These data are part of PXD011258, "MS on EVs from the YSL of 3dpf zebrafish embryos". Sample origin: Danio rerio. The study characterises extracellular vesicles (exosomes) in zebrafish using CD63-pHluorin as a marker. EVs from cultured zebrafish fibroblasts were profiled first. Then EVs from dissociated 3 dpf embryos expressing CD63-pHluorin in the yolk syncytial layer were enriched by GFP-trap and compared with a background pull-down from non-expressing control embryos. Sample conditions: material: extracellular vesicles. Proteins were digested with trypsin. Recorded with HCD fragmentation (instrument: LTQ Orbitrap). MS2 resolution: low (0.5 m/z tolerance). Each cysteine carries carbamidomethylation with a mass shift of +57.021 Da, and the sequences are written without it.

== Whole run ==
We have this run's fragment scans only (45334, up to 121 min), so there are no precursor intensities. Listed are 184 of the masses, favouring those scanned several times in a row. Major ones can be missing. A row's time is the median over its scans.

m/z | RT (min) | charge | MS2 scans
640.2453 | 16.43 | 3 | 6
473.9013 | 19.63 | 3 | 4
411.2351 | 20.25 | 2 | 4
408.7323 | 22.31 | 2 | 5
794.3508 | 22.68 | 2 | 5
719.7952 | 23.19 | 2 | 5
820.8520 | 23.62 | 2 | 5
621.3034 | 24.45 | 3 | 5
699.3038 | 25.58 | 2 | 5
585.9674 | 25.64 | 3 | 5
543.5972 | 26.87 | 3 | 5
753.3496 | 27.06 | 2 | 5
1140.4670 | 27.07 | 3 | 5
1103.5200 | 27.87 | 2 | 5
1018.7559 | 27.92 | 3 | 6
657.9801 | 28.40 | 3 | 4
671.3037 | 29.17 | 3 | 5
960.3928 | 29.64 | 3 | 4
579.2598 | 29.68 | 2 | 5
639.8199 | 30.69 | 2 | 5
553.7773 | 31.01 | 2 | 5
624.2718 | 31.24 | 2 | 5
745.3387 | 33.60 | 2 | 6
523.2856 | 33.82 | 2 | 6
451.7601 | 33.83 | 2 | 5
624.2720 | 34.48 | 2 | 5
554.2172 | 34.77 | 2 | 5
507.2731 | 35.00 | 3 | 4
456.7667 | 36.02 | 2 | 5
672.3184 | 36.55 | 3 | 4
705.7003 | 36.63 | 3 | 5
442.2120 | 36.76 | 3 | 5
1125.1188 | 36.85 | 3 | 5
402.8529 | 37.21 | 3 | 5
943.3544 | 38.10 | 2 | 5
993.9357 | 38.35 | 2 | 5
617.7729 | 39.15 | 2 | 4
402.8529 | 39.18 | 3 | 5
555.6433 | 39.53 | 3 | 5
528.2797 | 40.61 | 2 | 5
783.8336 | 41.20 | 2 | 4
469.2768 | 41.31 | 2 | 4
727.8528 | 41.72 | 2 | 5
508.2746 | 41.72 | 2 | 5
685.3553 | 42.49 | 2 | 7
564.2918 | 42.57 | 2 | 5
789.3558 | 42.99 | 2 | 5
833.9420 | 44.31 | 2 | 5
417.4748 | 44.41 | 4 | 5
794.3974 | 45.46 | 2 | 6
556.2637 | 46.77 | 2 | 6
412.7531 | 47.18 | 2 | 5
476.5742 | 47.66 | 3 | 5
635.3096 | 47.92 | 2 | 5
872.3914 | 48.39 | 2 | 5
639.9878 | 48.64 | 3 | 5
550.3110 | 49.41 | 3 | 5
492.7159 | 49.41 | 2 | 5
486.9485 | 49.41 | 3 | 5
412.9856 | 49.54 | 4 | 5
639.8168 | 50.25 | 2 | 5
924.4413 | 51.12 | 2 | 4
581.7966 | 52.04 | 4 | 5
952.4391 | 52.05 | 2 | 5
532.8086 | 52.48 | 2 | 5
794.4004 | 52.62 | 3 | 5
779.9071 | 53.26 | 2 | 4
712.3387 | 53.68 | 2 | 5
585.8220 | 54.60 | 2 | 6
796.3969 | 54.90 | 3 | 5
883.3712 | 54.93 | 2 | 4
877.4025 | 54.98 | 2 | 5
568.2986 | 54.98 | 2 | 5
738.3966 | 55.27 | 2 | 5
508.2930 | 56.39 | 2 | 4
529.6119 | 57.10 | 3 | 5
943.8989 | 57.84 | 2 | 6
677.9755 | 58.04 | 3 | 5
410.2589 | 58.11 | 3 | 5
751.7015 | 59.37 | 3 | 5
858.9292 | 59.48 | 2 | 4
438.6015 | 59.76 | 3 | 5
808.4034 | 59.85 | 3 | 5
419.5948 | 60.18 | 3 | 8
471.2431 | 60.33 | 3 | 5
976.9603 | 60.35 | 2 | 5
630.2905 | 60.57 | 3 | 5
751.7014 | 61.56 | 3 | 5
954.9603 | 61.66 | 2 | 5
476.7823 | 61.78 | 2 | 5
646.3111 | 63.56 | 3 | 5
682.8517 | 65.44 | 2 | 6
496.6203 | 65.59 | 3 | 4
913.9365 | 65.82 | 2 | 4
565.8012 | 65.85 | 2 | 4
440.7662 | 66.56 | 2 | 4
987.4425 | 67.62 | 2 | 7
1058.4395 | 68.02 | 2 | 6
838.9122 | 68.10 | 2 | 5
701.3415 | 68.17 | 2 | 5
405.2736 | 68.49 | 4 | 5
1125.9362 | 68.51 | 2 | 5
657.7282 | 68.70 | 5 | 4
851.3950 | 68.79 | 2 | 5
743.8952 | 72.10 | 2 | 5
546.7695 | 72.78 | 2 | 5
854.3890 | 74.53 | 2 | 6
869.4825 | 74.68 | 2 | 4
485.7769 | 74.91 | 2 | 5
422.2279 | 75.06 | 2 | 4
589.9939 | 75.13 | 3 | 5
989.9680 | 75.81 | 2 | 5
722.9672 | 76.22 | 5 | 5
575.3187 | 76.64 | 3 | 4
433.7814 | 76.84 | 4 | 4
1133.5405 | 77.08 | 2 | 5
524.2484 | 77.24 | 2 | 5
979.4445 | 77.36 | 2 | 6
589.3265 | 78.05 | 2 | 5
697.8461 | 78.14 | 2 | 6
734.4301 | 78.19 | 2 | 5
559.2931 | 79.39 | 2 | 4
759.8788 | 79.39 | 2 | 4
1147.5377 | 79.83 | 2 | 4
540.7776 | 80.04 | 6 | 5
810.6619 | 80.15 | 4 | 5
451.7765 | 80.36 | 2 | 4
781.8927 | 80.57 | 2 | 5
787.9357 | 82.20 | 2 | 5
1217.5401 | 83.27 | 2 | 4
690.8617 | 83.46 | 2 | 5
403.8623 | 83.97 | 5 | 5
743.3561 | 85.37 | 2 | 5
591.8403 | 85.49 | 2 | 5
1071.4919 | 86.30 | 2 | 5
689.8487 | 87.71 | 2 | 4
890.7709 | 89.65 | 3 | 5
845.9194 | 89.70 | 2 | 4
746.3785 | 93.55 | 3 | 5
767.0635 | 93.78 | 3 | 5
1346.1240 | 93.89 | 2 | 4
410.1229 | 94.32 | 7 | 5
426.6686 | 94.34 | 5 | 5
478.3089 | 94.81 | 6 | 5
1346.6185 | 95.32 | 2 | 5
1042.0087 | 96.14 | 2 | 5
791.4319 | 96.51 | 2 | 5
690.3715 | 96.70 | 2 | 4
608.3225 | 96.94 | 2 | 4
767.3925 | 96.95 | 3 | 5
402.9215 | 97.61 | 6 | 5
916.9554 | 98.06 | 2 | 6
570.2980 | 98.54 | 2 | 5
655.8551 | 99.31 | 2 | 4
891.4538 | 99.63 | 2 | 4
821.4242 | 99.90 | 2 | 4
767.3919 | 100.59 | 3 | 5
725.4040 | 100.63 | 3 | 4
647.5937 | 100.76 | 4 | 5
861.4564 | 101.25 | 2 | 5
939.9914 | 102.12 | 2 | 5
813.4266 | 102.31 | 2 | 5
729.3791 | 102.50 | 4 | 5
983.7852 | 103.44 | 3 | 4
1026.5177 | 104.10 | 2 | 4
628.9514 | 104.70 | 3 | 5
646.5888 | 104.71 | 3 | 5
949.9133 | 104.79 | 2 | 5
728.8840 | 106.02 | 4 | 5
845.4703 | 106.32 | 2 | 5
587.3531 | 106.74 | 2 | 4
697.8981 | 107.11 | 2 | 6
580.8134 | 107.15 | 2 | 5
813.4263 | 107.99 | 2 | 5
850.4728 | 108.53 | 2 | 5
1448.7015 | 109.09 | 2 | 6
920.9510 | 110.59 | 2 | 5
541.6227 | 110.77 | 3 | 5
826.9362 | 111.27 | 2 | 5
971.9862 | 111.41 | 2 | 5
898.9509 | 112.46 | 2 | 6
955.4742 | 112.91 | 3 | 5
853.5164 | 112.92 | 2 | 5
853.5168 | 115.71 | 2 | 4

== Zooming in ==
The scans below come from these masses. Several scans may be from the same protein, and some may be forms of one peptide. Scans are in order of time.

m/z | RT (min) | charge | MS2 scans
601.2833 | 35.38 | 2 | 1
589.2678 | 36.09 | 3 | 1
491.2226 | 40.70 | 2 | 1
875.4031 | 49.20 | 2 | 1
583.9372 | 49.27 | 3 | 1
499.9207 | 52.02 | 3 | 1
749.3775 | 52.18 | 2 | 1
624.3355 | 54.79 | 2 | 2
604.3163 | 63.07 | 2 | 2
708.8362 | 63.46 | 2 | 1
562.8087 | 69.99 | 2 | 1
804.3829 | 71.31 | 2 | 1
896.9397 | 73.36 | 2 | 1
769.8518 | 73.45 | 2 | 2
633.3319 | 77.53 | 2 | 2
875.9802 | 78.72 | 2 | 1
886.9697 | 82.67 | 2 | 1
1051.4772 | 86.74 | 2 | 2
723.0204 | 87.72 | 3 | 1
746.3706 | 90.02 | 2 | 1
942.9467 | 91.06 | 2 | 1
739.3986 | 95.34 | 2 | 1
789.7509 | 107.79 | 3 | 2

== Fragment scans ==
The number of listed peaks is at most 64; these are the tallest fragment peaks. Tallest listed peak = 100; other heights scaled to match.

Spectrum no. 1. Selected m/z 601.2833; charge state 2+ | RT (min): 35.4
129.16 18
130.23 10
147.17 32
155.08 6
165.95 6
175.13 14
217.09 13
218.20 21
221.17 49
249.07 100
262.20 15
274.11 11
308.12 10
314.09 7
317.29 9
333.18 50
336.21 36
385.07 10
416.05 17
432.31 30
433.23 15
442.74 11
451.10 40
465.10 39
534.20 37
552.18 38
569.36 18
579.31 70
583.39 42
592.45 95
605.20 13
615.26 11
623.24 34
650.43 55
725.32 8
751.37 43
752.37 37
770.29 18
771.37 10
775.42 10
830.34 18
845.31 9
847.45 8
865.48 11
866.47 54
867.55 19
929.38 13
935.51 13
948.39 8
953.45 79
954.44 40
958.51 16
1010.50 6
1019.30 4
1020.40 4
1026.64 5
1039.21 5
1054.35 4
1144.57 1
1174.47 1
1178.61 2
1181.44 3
Proposed sequence: (-17.03)-QHSDTAFVASR - 0.99
Source protein: Bifunctional phosphoribosylaminoimidazole carboxylase/phosphoribosylaminoimidazole succinocarboxamide synthetase isoform X1 (paics, A0AB32TF25)
Fragment matches: 175.13 = y1, 221.17 = a2, 249.07 = b2, 262.20 = y2, 308.12 = a3, 333.18 = y3, 336.21 = b3, 432.31 = y4, 451.10 = b4, 534.20 = b5-H2O, 552.18 = b5, 579.31 = y5, 592.45 = parent-H2O^2, 605.20 = b6-H2O, 623.24 = b6, 650.43 = y6, 751.37 = y7, 770.29 = b7, 771.37 = b7 13C, 866.47 = y8, 867.55 = y8 13C, 935.51 = y9-H2O, 953.45 = y9, 954.44 = y9 13C, 1010.50 = b10-NH3

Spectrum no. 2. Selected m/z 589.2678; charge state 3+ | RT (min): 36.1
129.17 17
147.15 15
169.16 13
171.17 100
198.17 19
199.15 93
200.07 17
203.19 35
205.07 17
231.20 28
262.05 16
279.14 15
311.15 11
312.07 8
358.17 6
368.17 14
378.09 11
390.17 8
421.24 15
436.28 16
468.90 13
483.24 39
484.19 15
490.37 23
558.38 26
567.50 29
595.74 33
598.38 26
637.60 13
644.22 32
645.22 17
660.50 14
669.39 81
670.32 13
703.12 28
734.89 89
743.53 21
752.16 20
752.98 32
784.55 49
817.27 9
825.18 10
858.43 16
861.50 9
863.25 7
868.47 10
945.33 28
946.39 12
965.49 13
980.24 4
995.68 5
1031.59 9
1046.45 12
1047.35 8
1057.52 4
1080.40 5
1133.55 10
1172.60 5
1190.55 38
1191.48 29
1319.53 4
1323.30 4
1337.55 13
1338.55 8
Proposed sequence: VVVMM(+15.99)GSTSDVAHCEK - 0.95
Source protein: Bifunctional phosphoribosylaminoimidazole carboxylase/phosphoribosylaminoimidazole succinocarboxamide synthetase isoform X1 (paics, A0AB32TF25)
Fragment matches: 129.17 = y1-H2O, 147.15 = y1, 171.17 = a2, 199.15 = b2, 436.28 = y3, 490.37 = y13^3, 558.38 = y10-H2O^2 or b5-H2O, 567.50 = y10^2, 595.74 = y11^2, 644.22 = y5, 645.22 = y5 13C, 660.50 = y12-H2O^2, 669.39 = y12^2, 734.89 = y13^2, 743.53 = y6, 784.55 = y14^2, 858.43 = y7, 945.33 = y8, 946.39 = y8 13C, 1046.45 = y9, 1047.35 = y9 13C, 1133.55 = y10, 1172.60 = y11-H2O, 1190.55 = y11, 1191.48 = y11 13C, 1319.53 = y12-H2O, 1337.55 = y12, 1338.55 = y12 13C

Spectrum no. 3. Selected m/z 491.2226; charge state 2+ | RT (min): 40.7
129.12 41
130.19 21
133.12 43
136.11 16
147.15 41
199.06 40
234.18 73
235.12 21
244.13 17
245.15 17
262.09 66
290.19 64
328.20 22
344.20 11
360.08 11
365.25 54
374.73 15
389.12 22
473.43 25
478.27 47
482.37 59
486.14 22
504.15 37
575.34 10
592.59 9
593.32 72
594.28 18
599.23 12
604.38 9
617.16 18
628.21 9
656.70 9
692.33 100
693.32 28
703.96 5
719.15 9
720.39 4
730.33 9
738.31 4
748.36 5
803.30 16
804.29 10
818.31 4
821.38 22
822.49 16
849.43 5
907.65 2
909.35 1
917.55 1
Proposed sequence: CEVDIMSK - 0.99
Source protein: Bifunctional phosphoribosylaminoimidazole carboxylase/phosphoribosylaminoimidazole succinocarboxamide synthetase isoform X1 (paics, A0AB32TF25)
Fragment matches: 129.12 = y1-H2O, 133.12 = a1, 147.15 = y1, 234.18 = y2, 262.09 = a2, 290.19 = b2, 365.25 = y3, 389.12 = b3, 478.27 = y4, 482.37 = parent-H2O^2, 486.14 = b4-H2O, 504.15 = b4, 575.34 = y5-H2O, 593.32 = y5, 594.28 = y5 13C, 599.23 = b5-H2O, 617.16 = b5, 692.33 = y6, 693.32 = y6 13C, 730.33 = b6-H2O, 748.36 = b6, 818.31 = b7-NH3, 821.38 = y7

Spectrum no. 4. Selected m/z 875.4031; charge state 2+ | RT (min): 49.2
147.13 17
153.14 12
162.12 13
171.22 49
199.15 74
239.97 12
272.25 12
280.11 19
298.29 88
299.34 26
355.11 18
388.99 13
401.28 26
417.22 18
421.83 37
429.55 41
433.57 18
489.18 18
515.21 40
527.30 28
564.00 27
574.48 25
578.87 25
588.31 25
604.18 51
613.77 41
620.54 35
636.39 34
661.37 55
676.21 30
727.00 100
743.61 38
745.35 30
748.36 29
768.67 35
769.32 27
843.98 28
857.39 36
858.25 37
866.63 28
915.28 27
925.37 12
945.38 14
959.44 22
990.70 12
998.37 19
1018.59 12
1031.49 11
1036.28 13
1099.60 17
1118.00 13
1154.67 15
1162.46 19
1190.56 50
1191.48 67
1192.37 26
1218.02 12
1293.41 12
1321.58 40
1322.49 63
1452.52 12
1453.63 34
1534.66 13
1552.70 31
Relative to scan 2, this peptide measures about 15.99 Da lighter. The peaks in common include that scan's b2, y1, y7, y8 and y11. Shifted by that mass, divided by the ion's charge: scan 2's y12 to 1321.58, y12^2 to 661.37, y13^2 to 727.00.
Proposed sequence: VVVMMGSTSDVAHCEK - 0.99
Source protein: Bifunctional phosphoribosylaminoimidazole carboxylase/phosphoribosylaminoimidazole succinocarboxamide synthetase isoform X1 (paics, A0AB32TF25)
Fragment matches: 147.13 = y1, 171.22 = a2, 199.15 = b2, 280.11 = b3-H2O, 298.29 = b3, 401.28 = a4, 661.37 = y12^2, 727.00 = y13^2, 858.25 = y7, 866.63 = parent-H2O^2, 945.38 = y8, 1190.56 = y11, 1321.58 = y12, 1452.52 = y13, 1534.66 = y14-NH3

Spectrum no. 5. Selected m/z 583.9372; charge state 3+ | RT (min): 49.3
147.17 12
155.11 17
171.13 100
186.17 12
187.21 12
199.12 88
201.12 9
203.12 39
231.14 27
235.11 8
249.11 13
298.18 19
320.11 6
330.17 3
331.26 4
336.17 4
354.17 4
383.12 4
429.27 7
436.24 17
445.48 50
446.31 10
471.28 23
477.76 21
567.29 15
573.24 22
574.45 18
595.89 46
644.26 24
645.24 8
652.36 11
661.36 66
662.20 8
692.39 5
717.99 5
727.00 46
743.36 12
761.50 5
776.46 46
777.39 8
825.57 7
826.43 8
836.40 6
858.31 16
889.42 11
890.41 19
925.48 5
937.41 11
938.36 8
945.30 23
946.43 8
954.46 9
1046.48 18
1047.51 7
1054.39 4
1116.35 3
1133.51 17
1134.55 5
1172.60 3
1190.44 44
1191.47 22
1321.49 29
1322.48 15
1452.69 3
The same neutral mass as scan 4, in a different charge state and at about the same time. Recurring here: that scan's y1, y7, y8, y11, y12, y12^2, y13 and y13^2.
Proposed sequence: VVVMMGSTSDVAHCEK - 0.99
Source protein: Bifunctional phosphoribosylaminoimidazole carboxylase/phosphoribosylaminoimidazole succinocarboxamide synthetase isoform X1 (paics, A0AB32TF25)
Fragment matches: 147.17 = y1, 171.13 = a2, 199.12 = b2, 298.18 = b3, 429.27 = b4, 436.24 = y3, 567.29 = y10^2, 573.24 = y4, 595.89 = y11^2, 644.26 = y5, 645.24 = y5 13C, 652.36 = y12-H2O^2, 661.36 = y12^2, 717.99 = y13-H2O^2, 727.00 = y13^2, 743.36 = y6, 776.46 = y14^2, 858.31 = y7, 945.30 = y8, 946.43 = y8 13C, 1046.48 = y9, 1047.51 = y9 13C, 1116.35 = y10-NH3, 1133.51 = y10, 1134.55 = y10 13C, 1190.44 = y11, 1191.47 = y11 13C, 1321.49 = y12, 1322.48 = y12 13C, 1452.69 = y13

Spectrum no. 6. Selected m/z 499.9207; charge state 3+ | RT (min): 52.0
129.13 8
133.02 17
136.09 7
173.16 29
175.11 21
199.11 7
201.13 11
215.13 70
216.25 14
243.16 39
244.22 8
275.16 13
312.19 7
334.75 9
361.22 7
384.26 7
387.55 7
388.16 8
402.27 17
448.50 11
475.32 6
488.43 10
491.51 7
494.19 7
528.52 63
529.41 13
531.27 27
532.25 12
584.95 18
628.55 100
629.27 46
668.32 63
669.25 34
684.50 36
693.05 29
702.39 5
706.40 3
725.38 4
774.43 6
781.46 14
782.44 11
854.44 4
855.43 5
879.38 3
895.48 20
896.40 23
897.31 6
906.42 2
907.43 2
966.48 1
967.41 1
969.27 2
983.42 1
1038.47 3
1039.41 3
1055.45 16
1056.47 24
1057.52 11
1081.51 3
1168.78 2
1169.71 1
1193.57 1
Proposed sequence: LESLCNIHENIR - 0.99
Source protein: Coatomer subunit alpha (copa, Q6DRK5)
Fragment matches: 175.11 = y1, 215.13 = a2, 243.16 = b2, 312.19 = b3-H2O, 334.75 = y5^2, 384.26 = y3-H2O, 402.27 = y3, 448.50 = y7^2, 475.32 = b8-H2O^2, 494.19 = parent-H2O^3, 528.52 = y8^2, 531.27 = y4, 532.25 = y4 13C, 584.95 = y9^2, 628.55 = y10^2, 668.32 = y5, 669.25 = y5 13C, 693.05 = y11^2, 781.46 = y6, 895.48 = y7, 1038.47 = y8-NH3, 1055.45 = y8

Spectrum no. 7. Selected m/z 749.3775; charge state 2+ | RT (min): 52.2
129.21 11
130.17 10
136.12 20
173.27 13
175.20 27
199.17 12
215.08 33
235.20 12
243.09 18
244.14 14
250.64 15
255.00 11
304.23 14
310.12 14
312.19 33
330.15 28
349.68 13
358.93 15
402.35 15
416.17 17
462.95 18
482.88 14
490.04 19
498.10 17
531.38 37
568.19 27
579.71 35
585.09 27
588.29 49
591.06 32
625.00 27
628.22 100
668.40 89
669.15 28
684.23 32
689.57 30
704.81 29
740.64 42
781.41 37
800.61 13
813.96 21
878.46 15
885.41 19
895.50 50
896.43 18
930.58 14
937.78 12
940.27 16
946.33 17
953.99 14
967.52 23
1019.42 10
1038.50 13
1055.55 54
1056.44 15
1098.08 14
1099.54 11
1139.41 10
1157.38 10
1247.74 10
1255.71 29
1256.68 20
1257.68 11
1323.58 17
Same neutral mass as scan 6, at another charge and at about the same time. The peaks in common include scan 6's y3, y4, y5, y6, y7, y8, y9^2 and y10^2.
Proposed sequence: LESLCNIHENIR - 0.99
Source protein: Coatomer subunit alpha (copa, Q6DRK5)
Fragment matches: 175.20 = y1, 215.08 = a2, 243.09 = b2, 312.19 = b3-H2O, 330.15 = b3, 402.35 = y3, 531.38 = y4, 585.09 = y9^2, 628.22 = y10^2, 668.40 = y5, 740.64 = parent-H2O^2, 781.41 = y6, 878.46 = y7-NH3, 895.50 = y7, 896.43 = y7 13C, 967.52 = b8, 1038.50 = y8-NH3, 1055.55 = y8, 1056.44 = y8 13C, 1255.71 = y10, 1256.68 = y10 13C, 1323.58 = b11

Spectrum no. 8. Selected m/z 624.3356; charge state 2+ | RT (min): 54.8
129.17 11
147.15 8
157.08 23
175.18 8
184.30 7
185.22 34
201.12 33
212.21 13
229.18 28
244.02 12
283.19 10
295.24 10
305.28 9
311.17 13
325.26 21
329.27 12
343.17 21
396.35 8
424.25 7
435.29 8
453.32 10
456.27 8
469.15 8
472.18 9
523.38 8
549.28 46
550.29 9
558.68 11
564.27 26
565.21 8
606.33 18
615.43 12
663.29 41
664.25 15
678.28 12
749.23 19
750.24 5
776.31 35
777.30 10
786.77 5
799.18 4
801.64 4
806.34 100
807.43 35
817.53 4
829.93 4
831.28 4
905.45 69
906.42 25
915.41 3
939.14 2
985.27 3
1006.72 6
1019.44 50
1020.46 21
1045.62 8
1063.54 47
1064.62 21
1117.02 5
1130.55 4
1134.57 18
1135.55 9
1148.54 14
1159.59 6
Proposed sequence: IAGTVGAEPFSAK - 0.99
Source protein: FRAS1-related extracellular matrix protein 3 precursor (frem3, B6IDE8)
Fragment matches: 129.17 = y1-H2O, 147.15 = y1, 157.08 = a2, 185.22 = b2, 201.12 = y2-NH3, 305.28 = y3, 325.26 = b4-H2O, 343.17 = b4, 424.25 = b5-H2O, 435.29 = y4-NH3, 453.32 = y9^2, 523.38 = y11-H2O^2, 549.28 = y5, 550.29 = y5 13C, 615.43 = parent-H2O^2, 678.28 = y6, 749.23 = y7, 750.24 = y7 13C, 806.34 = y8, 807.43 = y8 13C, 905.45 = y9, 906.42 = y9 13C, 915.41 = a10, 1045.62 = y11-H2O, 1063.54 = y11, 1064.62 = y11 13C, 1134.57 = y12, 1135.55 = y12 13C

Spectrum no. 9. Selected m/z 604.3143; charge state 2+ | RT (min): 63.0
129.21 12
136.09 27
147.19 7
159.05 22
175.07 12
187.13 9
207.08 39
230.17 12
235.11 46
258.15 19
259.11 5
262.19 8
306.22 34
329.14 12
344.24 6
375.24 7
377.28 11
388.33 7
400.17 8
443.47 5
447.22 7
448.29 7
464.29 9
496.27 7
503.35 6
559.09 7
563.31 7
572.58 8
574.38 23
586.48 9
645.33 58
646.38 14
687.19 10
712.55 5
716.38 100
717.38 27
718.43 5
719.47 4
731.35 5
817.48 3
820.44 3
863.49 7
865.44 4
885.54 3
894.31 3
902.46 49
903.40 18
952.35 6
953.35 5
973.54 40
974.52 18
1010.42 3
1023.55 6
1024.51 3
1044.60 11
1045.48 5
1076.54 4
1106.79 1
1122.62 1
Proposed sequence: YAAWAAAQISR - 0.99
Source protein: ER membrane protein complex subunit 2 (emc2, Q6TGY8)
Fragment matches: 159.05 = Imm-W, 175.07 = y1, 207.08 = a2, 235.11 = b2, 262.19 = y2, 306.22 = b3, 375.24 = y3, 464.29 = a4, 503.35 = y4, 563.31 = b5, 574.38 = y5, 645.33 = y6, 646.38 = y6 13C, 716.38 = y7, 717.38 = y7 13C, 885.54 = y8-NH3, 902.46 = y8, 903.40 = y8 13C, 973.54 = y9, 974.52 = y9 13C, 1044.60 = y10, 1045.48 = y10 13C

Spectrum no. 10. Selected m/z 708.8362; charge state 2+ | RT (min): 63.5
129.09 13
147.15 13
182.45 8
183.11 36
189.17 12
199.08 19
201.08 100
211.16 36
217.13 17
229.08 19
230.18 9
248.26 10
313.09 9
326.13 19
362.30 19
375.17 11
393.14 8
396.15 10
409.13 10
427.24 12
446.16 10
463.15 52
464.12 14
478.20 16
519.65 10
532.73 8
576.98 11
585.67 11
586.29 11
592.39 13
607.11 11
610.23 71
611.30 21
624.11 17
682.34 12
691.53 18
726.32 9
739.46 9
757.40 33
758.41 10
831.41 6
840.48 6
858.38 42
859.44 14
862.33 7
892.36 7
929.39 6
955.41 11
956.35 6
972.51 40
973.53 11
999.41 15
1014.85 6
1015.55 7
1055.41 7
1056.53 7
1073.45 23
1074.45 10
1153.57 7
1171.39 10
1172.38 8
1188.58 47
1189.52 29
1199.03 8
Proposed sequence: EVDTNTFFTNTK - 0.99
Source protein: FRAS1-related extracellular matrix protein 3 precursor (frem3, B6IDE8)
Fragment matches: 129.09 = y1-H2O, 147.15 = y1, 201.08 = a2, 211.16 = b2-H2O, 229.08 = b2, 248.26 = y2, 326.13 = b3-H2O, 362.30 = y3, 427.24 = b4-H2O, 446.16 = y4-NH3, 463.15 = y4, 464.12 = y4 13C, 592.39 = y5-H2O, 610.23 = y5, 611.30 = y5 13C, 757.40 = y6, 758.41 = y6 13C, 840.48 = y7-H2O, 858.38 = y7, 859.44 = y7 13C, 955.41 = y8-NH3, 956.35 = y8-NH3 13C, 972.51 = y8, 973.53 = y8 13C, 1055.41 = b9, 1073.45 = y9, 1074.45 = y9 13C, 1188.58 = y10, 1189.52 = y10 13C

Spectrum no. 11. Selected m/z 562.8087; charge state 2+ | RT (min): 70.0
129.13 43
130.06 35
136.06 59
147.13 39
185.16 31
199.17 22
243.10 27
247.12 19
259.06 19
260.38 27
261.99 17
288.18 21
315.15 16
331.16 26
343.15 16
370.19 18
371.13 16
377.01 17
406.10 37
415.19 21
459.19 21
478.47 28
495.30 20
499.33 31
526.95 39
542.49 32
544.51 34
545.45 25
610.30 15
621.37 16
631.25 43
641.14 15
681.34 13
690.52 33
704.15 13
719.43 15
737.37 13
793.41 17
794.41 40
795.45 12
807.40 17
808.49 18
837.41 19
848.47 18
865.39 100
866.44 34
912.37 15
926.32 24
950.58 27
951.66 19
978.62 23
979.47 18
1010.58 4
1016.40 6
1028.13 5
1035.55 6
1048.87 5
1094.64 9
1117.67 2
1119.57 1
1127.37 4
Proposed sequence: no peptide assigned

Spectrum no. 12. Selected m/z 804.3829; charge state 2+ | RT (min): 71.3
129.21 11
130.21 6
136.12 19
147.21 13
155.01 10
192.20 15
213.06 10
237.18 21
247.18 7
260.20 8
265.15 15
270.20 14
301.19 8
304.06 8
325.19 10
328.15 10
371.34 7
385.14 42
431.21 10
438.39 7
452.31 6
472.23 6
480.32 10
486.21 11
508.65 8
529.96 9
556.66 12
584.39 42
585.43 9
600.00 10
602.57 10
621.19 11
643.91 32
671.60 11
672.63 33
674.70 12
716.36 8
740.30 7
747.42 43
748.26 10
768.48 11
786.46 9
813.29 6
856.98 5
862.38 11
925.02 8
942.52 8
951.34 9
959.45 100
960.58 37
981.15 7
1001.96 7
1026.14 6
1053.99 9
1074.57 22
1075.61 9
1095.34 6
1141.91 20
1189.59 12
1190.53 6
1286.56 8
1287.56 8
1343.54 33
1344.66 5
Proposed sequence: YTGPDDPDYPNLIK - 0.99
Source protein: FRAS1-related extracellular matrix protein 3 precursor (frem3, B6IDE8)
Fragment matches: 129.21 = y1-H2O, 147.21 = y1, 237.18 = a2, 247.18 = b2-H2O, 260.20 = y2, 265.15 = b2, 304.06 = b3-H2O, 480.32 = y8^2, 584.39 = y5, 585.43 = y5 13C, 621.19 = a6, 643.91 = y11^2, 672.63 = y12^2, 747.42 = y6, 748.26 = y6 13C, 862.38 = y7, 942.52 = y8-NH3, 959.45 = y8, 960.58 = y8 13C, 1074.57 = y9, 1075.61 = y9 13C, 1189.59 = y10, 1190.53 = y10 13C, 1286.56 = y11, 1343.54 = y12, 1344.66 = y12 13C

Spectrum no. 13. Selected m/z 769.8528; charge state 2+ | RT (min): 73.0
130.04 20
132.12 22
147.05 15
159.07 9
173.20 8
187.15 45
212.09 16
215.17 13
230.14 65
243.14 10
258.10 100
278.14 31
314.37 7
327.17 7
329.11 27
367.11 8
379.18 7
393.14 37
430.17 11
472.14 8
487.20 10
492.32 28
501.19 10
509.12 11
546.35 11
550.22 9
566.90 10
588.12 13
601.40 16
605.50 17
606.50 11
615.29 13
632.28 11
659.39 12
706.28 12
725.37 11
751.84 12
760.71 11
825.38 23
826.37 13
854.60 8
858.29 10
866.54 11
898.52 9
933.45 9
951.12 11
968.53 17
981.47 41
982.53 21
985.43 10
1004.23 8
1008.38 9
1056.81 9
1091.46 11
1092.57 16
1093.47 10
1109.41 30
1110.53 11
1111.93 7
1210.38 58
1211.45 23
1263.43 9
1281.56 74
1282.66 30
Proposed sequence: AWATQDCTLVDMK - 0.99
Source protein: Bifunctional phosphoribosylaminoimidazole carboxylase/phosphoribosylaminoimidazole succinocarboxamide synthetase isoform X1 (paics, A0AB32TF25)
Fragment matches: 130.04 = y1-NH3, 147.05 = y1, 159.07 = Imm-W, 230.14 = a2, 258.10 = b2, 278.14 = y2, 329.11 = b3, 393.14 = y3, 430.17 = b4, 492.32 = y4, 706.28 = y6, 760.71 = parent-H2O^2, 981.47 = y8, 982.53 = y8 13C, 1091.46 = y9-H2O, 1109.41 = y9, 1110.53 = y9 13C, 1210.38 = y10, 1211.45 = y10 13C, 1281.56 = y11, 1282.66 = y11 13C

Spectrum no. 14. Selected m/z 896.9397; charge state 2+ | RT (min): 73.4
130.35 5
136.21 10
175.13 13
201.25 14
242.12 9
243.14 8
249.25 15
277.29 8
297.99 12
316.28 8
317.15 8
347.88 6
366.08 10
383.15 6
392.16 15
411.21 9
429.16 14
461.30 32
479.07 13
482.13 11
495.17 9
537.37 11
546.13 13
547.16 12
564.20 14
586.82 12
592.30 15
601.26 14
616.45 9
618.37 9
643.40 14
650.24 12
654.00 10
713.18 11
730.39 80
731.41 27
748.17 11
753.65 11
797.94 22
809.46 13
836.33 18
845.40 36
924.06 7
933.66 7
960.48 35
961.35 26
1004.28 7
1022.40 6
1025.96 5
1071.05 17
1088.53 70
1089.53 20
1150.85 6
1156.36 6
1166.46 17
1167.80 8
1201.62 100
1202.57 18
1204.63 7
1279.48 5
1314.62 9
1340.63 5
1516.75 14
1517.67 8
Proposed sequence: LYDSILQDDPTNTAAR - 0.99
Source protein: ER membrane protein complex subunit 2 (emc2, Q6TGY8)
Fragment matches: 136.21 = Imm-Y, 175.13 = y1, 249.25 = a2, 277.29 = b2, 317.15 = y3, 392.16 = b3, 461.30 = b4-H2O, 592.30 = b5, 601.26 = y11^2, 730.39 = y7, 731.41 = y7 13C, 845.40 = y8, 960.48 = y9, 961.35 = y9 13C, 1088.53 = y10, 1089.53 = y10 13C, 1201.62 = y11, 1202.57 = y11 13C, 1314.62 = y12, 1516.75 = y14, 1517.67 = y14 13C

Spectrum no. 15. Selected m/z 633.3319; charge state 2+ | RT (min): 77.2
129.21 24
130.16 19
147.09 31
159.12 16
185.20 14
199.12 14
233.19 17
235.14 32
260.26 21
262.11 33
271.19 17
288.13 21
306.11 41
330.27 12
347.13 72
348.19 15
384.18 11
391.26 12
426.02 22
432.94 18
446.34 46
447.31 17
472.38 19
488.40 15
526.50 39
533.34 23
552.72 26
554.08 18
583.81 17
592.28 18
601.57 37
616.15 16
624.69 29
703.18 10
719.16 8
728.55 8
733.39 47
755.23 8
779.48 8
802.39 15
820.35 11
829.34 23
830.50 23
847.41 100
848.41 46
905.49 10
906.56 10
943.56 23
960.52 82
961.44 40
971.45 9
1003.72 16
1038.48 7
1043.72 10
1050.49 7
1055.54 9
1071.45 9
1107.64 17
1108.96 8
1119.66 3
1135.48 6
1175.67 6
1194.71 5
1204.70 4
Proposed sequence: ASM(+15.99)LNTWVSLK - 0.99
Source protein: Bifunctional phosphoribosylaminoimidazole carboxylase/phosphoribosylaminoimidazole succinocarboxamide synthetase isoform X1 (paics, A0AB32TF25)
Fragment matches: 147.09 = y1, 260.26 = y2, 288.13 = b3-H2O, 306.11 = b3, 330.27 = y3-NH3, 347.13 = y3, 391.26 = a4, 446.34 = y4, 447.31 = y4 13C, 533.34 = b5, 616.15 = b6-H2O, 733.39 = y6, 802.39 = b7-H2O, 820.35 = b7, 847.41 = y7, 848.41 = y7 13C, 960.52 = y8, 961.44 = y8 13C, 1107.64 = y9, 1119.66 = b10, 1194.71 = y10

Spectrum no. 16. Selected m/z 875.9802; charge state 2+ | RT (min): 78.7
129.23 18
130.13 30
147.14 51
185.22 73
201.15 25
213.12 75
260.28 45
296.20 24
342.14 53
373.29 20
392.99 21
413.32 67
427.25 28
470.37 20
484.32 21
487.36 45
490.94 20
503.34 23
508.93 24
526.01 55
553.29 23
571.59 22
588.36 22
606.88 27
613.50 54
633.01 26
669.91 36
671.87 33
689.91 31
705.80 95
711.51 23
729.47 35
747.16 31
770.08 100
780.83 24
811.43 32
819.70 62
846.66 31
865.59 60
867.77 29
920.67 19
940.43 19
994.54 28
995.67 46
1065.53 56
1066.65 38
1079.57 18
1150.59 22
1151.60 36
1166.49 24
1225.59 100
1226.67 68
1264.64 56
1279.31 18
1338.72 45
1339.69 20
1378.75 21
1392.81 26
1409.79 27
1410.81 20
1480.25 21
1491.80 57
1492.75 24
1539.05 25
Proposed sequence: LVEALCAEHQINLIK - 0.99
Source protein: 40S ribosomal protein S12 (rps12, Q6PC90)
Fragment matches: 130.13 = y1-NH3, 147.14 = y1, 185.22 = a2, 213.12 = b2, 260.28 = y2, 342.14 = b3, 373.29 = y3, 413.32 = b4, 470.37 = y4-NH3, 487.36 = y4, 613.50 = y10^2, 633.01 = b11^2, 669.91 = y11^2, 689.91 = b12^2, 711.51 = y6-NH3, 770.08 = y13^2, 819.70 = y14^2, 865.59 = y7, 994.54 = y8, 1065.53 = y9, 1066.65 = y9 13C, 1151.60 = b10, 1225.59 = y10, 1226.67 = y10 13C, 1264.64 = b11, 1338.72 = y11, 1339.69 = y11 13C, 1378.75 = b12, 1392.81 = y12-NH3, 1409.79 = y12, 1410.81 = y12 13C, 1491.80 = b13, 1492.75 = b13 13C

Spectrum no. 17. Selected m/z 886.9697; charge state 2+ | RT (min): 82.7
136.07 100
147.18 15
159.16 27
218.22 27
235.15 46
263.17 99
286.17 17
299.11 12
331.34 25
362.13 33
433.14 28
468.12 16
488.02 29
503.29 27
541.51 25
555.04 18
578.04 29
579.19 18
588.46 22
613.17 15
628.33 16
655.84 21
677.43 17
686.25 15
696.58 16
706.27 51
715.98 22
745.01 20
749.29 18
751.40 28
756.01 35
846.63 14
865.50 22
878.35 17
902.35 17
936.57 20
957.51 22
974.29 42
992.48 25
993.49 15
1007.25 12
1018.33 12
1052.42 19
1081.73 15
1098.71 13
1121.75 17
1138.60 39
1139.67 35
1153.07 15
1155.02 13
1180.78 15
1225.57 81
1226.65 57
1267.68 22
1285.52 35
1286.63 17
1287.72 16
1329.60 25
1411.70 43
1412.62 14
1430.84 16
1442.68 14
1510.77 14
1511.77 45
Proposed sequence: YVVWSSDANHVALLAK - 0.99
Source protein: Coatomer subunit alpha (copa, Q6DRK5)
Fragment matches: 147.18 = y1, 159.16 = Imm-W, 218.22 = y2, 235.15 = a2, 263.17 = b2, 331.34 = y3, 362.13 = b3, 706.27 = y13^2, 751.40 = y7, 756.01 = y14^2, 865.50 = y8, 936.57 = y9, 1138.60 = y11, 1139.67 = y11 13C, 1225.57 = y12, 1226.65 = y12 13C, 1329.60 = b12, 1411.70 = y13, 1412.62 = y13 13C, 1442.68 = b13, 1510.77 = y14

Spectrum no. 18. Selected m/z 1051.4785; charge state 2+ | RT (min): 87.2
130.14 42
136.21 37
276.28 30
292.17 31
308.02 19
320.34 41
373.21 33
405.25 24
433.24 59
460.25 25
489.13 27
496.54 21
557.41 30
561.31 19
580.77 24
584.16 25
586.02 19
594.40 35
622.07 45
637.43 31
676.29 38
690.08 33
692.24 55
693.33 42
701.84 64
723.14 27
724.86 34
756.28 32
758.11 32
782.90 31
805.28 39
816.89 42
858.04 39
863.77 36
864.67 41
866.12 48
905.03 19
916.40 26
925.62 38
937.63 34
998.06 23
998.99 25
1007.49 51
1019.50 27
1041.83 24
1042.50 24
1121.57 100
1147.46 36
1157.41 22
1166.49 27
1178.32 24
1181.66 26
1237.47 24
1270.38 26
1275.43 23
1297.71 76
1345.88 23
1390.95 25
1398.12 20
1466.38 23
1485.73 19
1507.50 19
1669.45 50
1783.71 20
Proposed sequence: (-17.03)-QAHLCVLAANCDEPMYVK - 0.90
Source protein: 40S ribosomal protein S12 (rps12, Q6PC90)
Fragment matches: 136.21 = Imm-Y, 292.17 = a3, 320.34 = b3, 405.25 = a4, 433.24 = b4, 637.43 = y5, 692.24 = b6, 805.28 = b7, 1042.50 = parent-H2O^2, 1297.71 = y11, 1669.45 = y14

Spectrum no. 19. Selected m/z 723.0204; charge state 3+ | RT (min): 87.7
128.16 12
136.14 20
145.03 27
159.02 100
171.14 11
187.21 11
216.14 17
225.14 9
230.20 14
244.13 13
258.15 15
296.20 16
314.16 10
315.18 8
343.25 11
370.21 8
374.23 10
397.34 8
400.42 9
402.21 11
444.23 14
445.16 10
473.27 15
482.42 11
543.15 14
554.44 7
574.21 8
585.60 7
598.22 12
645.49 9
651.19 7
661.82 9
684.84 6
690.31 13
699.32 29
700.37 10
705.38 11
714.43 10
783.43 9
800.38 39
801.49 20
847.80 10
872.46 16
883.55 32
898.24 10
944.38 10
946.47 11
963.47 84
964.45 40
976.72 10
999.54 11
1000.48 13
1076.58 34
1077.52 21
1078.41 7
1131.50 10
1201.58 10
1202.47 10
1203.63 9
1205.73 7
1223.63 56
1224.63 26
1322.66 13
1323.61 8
Proposed sequence: SGAWAENEVFIYTTSNHIK - 0.99
Source protein: Coatomer subunit alpha (copa, Q6DRK5)
Fragment matches: 136.14 = Imm-Y, 145.03 = b2, 159.02 = Imm-W, 216.14 = b3, 397.34 = y3, 402.21 = b4, 482.42 = y8^2, 574.21 = a6, 598.22 = y5, 661.82 = y11^2, 699.32 = y6, 700.37 = y6 13C, 783.43 = y13^2 or y7-NH3, 800.38 = y7, 801.49 = y7 13C, 847.80 = y14^2, 883.55 = y15^2, 944.38 = b9, 946.47 = y8-NH3, 963.47 = y8, 964.45 = y8 13C, 976.72 = y16^2, 1076.58 = y9, 1077.52 = y9 13C, 1205.73 = y10-H2O, 1223.63 = y10, 1224.63 = y10 13C, 1322.66 = y11, 1323.61 = y11 13C

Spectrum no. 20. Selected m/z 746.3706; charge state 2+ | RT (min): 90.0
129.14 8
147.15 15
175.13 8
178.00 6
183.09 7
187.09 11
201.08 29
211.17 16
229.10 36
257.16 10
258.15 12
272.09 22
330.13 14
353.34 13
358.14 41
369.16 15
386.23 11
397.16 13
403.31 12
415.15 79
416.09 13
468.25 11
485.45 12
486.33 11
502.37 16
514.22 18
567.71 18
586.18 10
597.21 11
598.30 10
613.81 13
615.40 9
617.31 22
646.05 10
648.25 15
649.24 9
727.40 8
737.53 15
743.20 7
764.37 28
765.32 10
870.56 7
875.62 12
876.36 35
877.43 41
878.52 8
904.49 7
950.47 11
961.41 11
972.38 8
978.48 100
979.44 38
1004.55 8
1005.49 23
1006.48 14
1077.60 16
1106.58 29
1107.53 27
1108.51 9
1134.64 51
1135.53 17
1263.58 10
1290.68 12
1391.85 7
Proposed sequence: (+42.01)-DAEGVTLFDVQQK - 0.80
Source protein: Coatomer subunit alpha (copa, Q6DRK5), if the peptide is right
Fragment matches: 129.14 = y1-H2O, 147.15 = y1, 201.08 = a2, 211.17 = b2-H2O, 229.10 = b2, 257.16 = y2-H2O, 258.15 = y2-NH3, 330.13 = a3, 358.14 = b3, 386.23 = y3-NH3, 397.16 = b4-H2O, 403.31 = y3, 415.15 = b4, 416.09 = b4 13C, 502.37 = y4, 514.22 = b5, 597.21 = b6-H2O, 615.40 = b6, 617.31 = y5, 737.53 = parent-H2O^2, 764.37 = y6, 765.32 = y6 13C, 877.43 = y7, 878.52 = y7 13C, 972.38 = b9-H2O, 978.48 = y8, 979.44 = y8 13C, 1077.60 = y9, 1134.64 = y10, 1135.53 = y10 13C, 1263.58 = y11

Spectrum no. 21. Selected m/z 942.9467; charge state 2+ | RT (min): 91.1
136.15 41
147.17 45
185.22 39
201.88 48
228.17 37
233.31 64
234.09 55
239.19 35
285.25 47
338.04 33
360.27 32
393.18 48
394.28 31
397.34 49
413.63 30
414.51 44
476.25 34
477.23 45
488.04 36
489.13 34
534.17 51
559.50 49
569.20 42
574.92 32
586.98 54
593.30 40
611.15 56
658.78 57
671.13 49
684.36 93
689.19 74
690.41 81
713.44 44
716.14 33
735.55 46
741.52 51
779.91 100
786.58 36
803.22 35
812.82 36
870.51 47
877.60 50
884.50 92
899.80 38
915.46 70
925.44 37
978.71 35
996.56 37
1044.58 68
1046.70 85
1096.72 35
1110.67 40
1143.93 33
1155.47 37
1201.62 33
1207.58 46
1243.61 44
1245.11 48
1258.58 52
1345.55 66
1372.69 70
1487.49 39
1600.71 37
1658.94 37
Proposed sequence: VQGLDEAQEFYELESK - 0.99
Source protein: FERM, ARHGEF and pleckstrin domain-containing protein 2 (farp2, A0A8M3ATD1)
Fragment matches: 136.15 = Imm-Y, 147.17 = y1, 228.17 = b2, 285.25 = b3, 476.25 = y4, 586.98 = y9^2, 713.44 = b7, 915.46 = y7, 1044.58 = y8, 1243.61 = y10, 1372.69 = y11, 1487.49 = y12, 1600.71 = y13

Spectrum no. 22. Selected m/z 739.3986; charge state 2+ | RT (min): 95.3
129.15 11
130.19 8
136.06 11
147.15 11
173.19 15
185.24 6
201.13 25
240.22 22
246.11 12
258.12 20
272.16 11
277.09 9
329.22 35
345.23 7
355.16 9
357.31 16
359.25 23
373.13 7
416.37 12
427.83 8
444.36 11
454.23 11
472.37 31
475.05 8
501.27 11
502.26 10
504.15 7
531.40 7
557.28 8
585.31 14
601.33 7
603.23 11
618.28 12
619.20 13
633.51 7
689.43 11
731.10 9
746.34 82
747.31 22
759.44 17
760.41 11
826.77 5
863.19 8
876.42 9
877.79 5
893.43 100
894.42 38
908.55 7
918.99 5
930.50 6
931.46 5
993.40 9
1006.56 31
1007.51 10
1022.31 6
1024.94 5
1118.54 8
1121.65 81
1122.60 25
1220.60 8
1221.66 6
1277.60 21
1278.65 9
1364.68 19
Proposed sequence: ISGVDLFGASDAVVK - 0.99
Source protein: Coatomer subunit alpha (copa, Q6DRK5)
Fragment matches: 129.15 = y1-H2O, 147.15 = y1, 173.19 = a2, 201.13 = b2, 240.22 = b3-H2O, 246.11 = y2, 258.12 = b3, 329.22 = a4, 345.23 = y3, 357.31 = b4, 416.37 = y4, 444.36 = a5, 454.23 = b5-H2O, 472.37 = b5, 504.15 = y10^2, 531.40 = y5, 557.28 = a6, 585.31 = b6, 601.33 = y6-NH3, 618.28 = y6, 689.43 = y7, 746.34 = y8, 747.31 = y8 13C, 876.42 = y9-NH3, 893.43 = y9, 894.42 = y9 13C, 930.50 = b10-NH3, 1006.56 = y10, 1007.51 = y10 13C, 1121.65 = y11, 1122.60 = y11 13C, 1220.60 = y12, 1221.66 = y12 13C, 1277.60 = y13, 1278.65 = y13 13C, 1364.68 = y14

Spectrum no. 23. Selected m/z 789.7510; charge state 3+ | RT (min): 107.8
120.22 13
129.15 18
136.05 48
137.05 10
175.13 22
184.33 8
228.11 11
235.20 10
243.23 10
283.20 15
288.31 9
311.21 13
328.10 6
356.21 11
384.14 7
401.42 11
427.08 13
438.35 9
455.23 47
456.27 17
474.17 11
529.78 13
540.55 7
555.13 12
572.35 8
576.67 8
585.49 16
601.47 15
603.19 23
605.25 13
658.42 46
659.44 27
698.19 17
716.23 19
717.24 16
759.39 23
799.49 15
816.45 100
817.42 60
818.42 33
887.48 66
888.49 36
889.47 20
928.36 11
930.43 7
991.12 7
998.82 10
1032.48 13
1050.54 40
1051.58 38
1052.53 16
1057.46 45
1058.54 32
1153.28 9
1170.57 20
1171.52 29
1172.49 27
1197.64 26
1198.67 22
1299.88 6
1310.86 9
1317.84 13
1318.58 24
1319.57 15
Proposed sequence: KVQVPSCEEIFYAGTGSLLLR - 0.99
Source protein: Coatomer subunit alpha (copa, Q6DRK5)
Fragment matches: 136.05 = Imm-Y, 175.13 = y1, 228.11 = b2, 288.31 = y2, 328.10 = a3, 356.21 = b3, 384.14 = y3-NH3, 455.23 = b4, 456.27 = b4 13C, 601.47 = y5, 658.42 = y6, 759.39 = y7, 799.49 = b7 or y8-NH3, 816.45 = y8, 817.42 = y8 13C, 887.48 = y9, 888.49 = y9 13C, 928.36 = b8, 1050.54 = y10, 1057.46 = b9, 1058.54 = b9 13C, 1170.57 = b10, 1197.64 = y11, 1198.67 = y11 13C, 1310.86 = y12

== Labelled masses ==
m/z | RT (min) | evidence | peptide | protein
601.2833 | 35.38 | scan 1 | (-17.03)-QHSDTAFVASR | paics
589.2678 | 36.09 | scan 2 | VVVMM(+15.99)GSTSDVAHCEK | paics
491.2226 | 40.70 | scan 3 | CEVDIMSK | paics
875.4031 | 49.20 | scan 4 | VVVMMGSTSDVAHCEK | paics
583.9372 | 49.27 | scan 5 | VVVMMGSTSDVAHCEK | paics
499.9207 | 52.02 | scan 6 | LESLCNIHENIR | copa
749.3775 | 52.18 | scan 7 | LESLCNIHENIR | copa
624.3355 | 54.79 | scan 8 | IAGTVGAEPFSAK | frem3
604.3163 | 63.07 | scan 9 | YAAWAAAQISR | emc2
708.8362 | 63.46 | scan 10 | EVDTNTFFTNTK | frem3
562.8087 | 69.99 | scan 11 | unlabelled | -
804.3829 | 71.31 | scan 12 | YTGPDDPDYPNLIK | frem3
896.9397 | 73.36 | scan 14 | LYDSILQDDPTNTAAR | emc2
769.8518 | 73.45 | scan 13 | AWATQDCTLVDMK | paics
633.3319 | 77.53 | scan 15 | ASM(+15.99)LNTWVSLK | paics
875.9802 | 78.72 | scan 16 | LVEALCAEHQINLIK | rps12
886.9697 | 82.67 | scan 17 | YVVWSSDANHVALLAK | copa
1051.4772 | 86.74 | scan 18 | (-17.03)-QAHLCVLAANCDEPMYVK | rps12
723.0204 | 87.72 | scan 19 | SGAWAENEVFIYTTSNHIK | copa
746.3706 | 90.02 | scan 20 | (+42.01)-DAEGVTLFDVQQK (uncertain) | copa, if the peptide is right
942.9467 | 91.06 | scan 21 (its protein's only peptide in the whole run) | VQGLDEAQEFYELESK | farp2 (rests on one peptide)
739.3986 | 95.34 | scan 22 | ISGVDLFGASDAVVK | copa
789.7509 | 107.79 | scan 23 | KVQVPSCEEIFYAGTGSLLLR | copa

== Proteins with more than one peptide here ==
- Scans 1, 2, 3, 4, 5, 13 and 15: 5 peptides of Bifunctional phosphoribosylaminoimidazole carboxylase/phosphoribosylaminoimidazole succinocarboxamide synthetase isoform X1 (paics, A0AB32TF25). These scans cover residues 697-707, 777-784, 796-808, 885-900 and 1021-1031 of its 1042 residues.
- Scans 6, 7, 17, 19, 22 and 23: 5 peptides of Coatomer subunit alpha (copa, Q6DRK5). These scans cover residues 184-198, 447-467, 493-508, 518-529 and 532-550 of its 1224 residues. Scan 20 may belong here too.
- Scans 8, 10 and 12: 3 peptides of FRAS1-related extracellular matrix protein 3 precursor (frem3, B6IDE8). These scans cover residues 2404-2415, 2465-2477 and 2480-2493 of its 3127 residues.
- Scans 9 and 14: 2 peptides of ER membrane protein complex subunit 2 (emc2, Q6TGY8). These scans cover residues 109-124 and 256-266 of its 297 residues.
- Scans 16 and 18: 2 peptides of 40S ribosomal protein S12 (rps12, Q6PC90). These scans cover residues 46-78 of its 132 residues.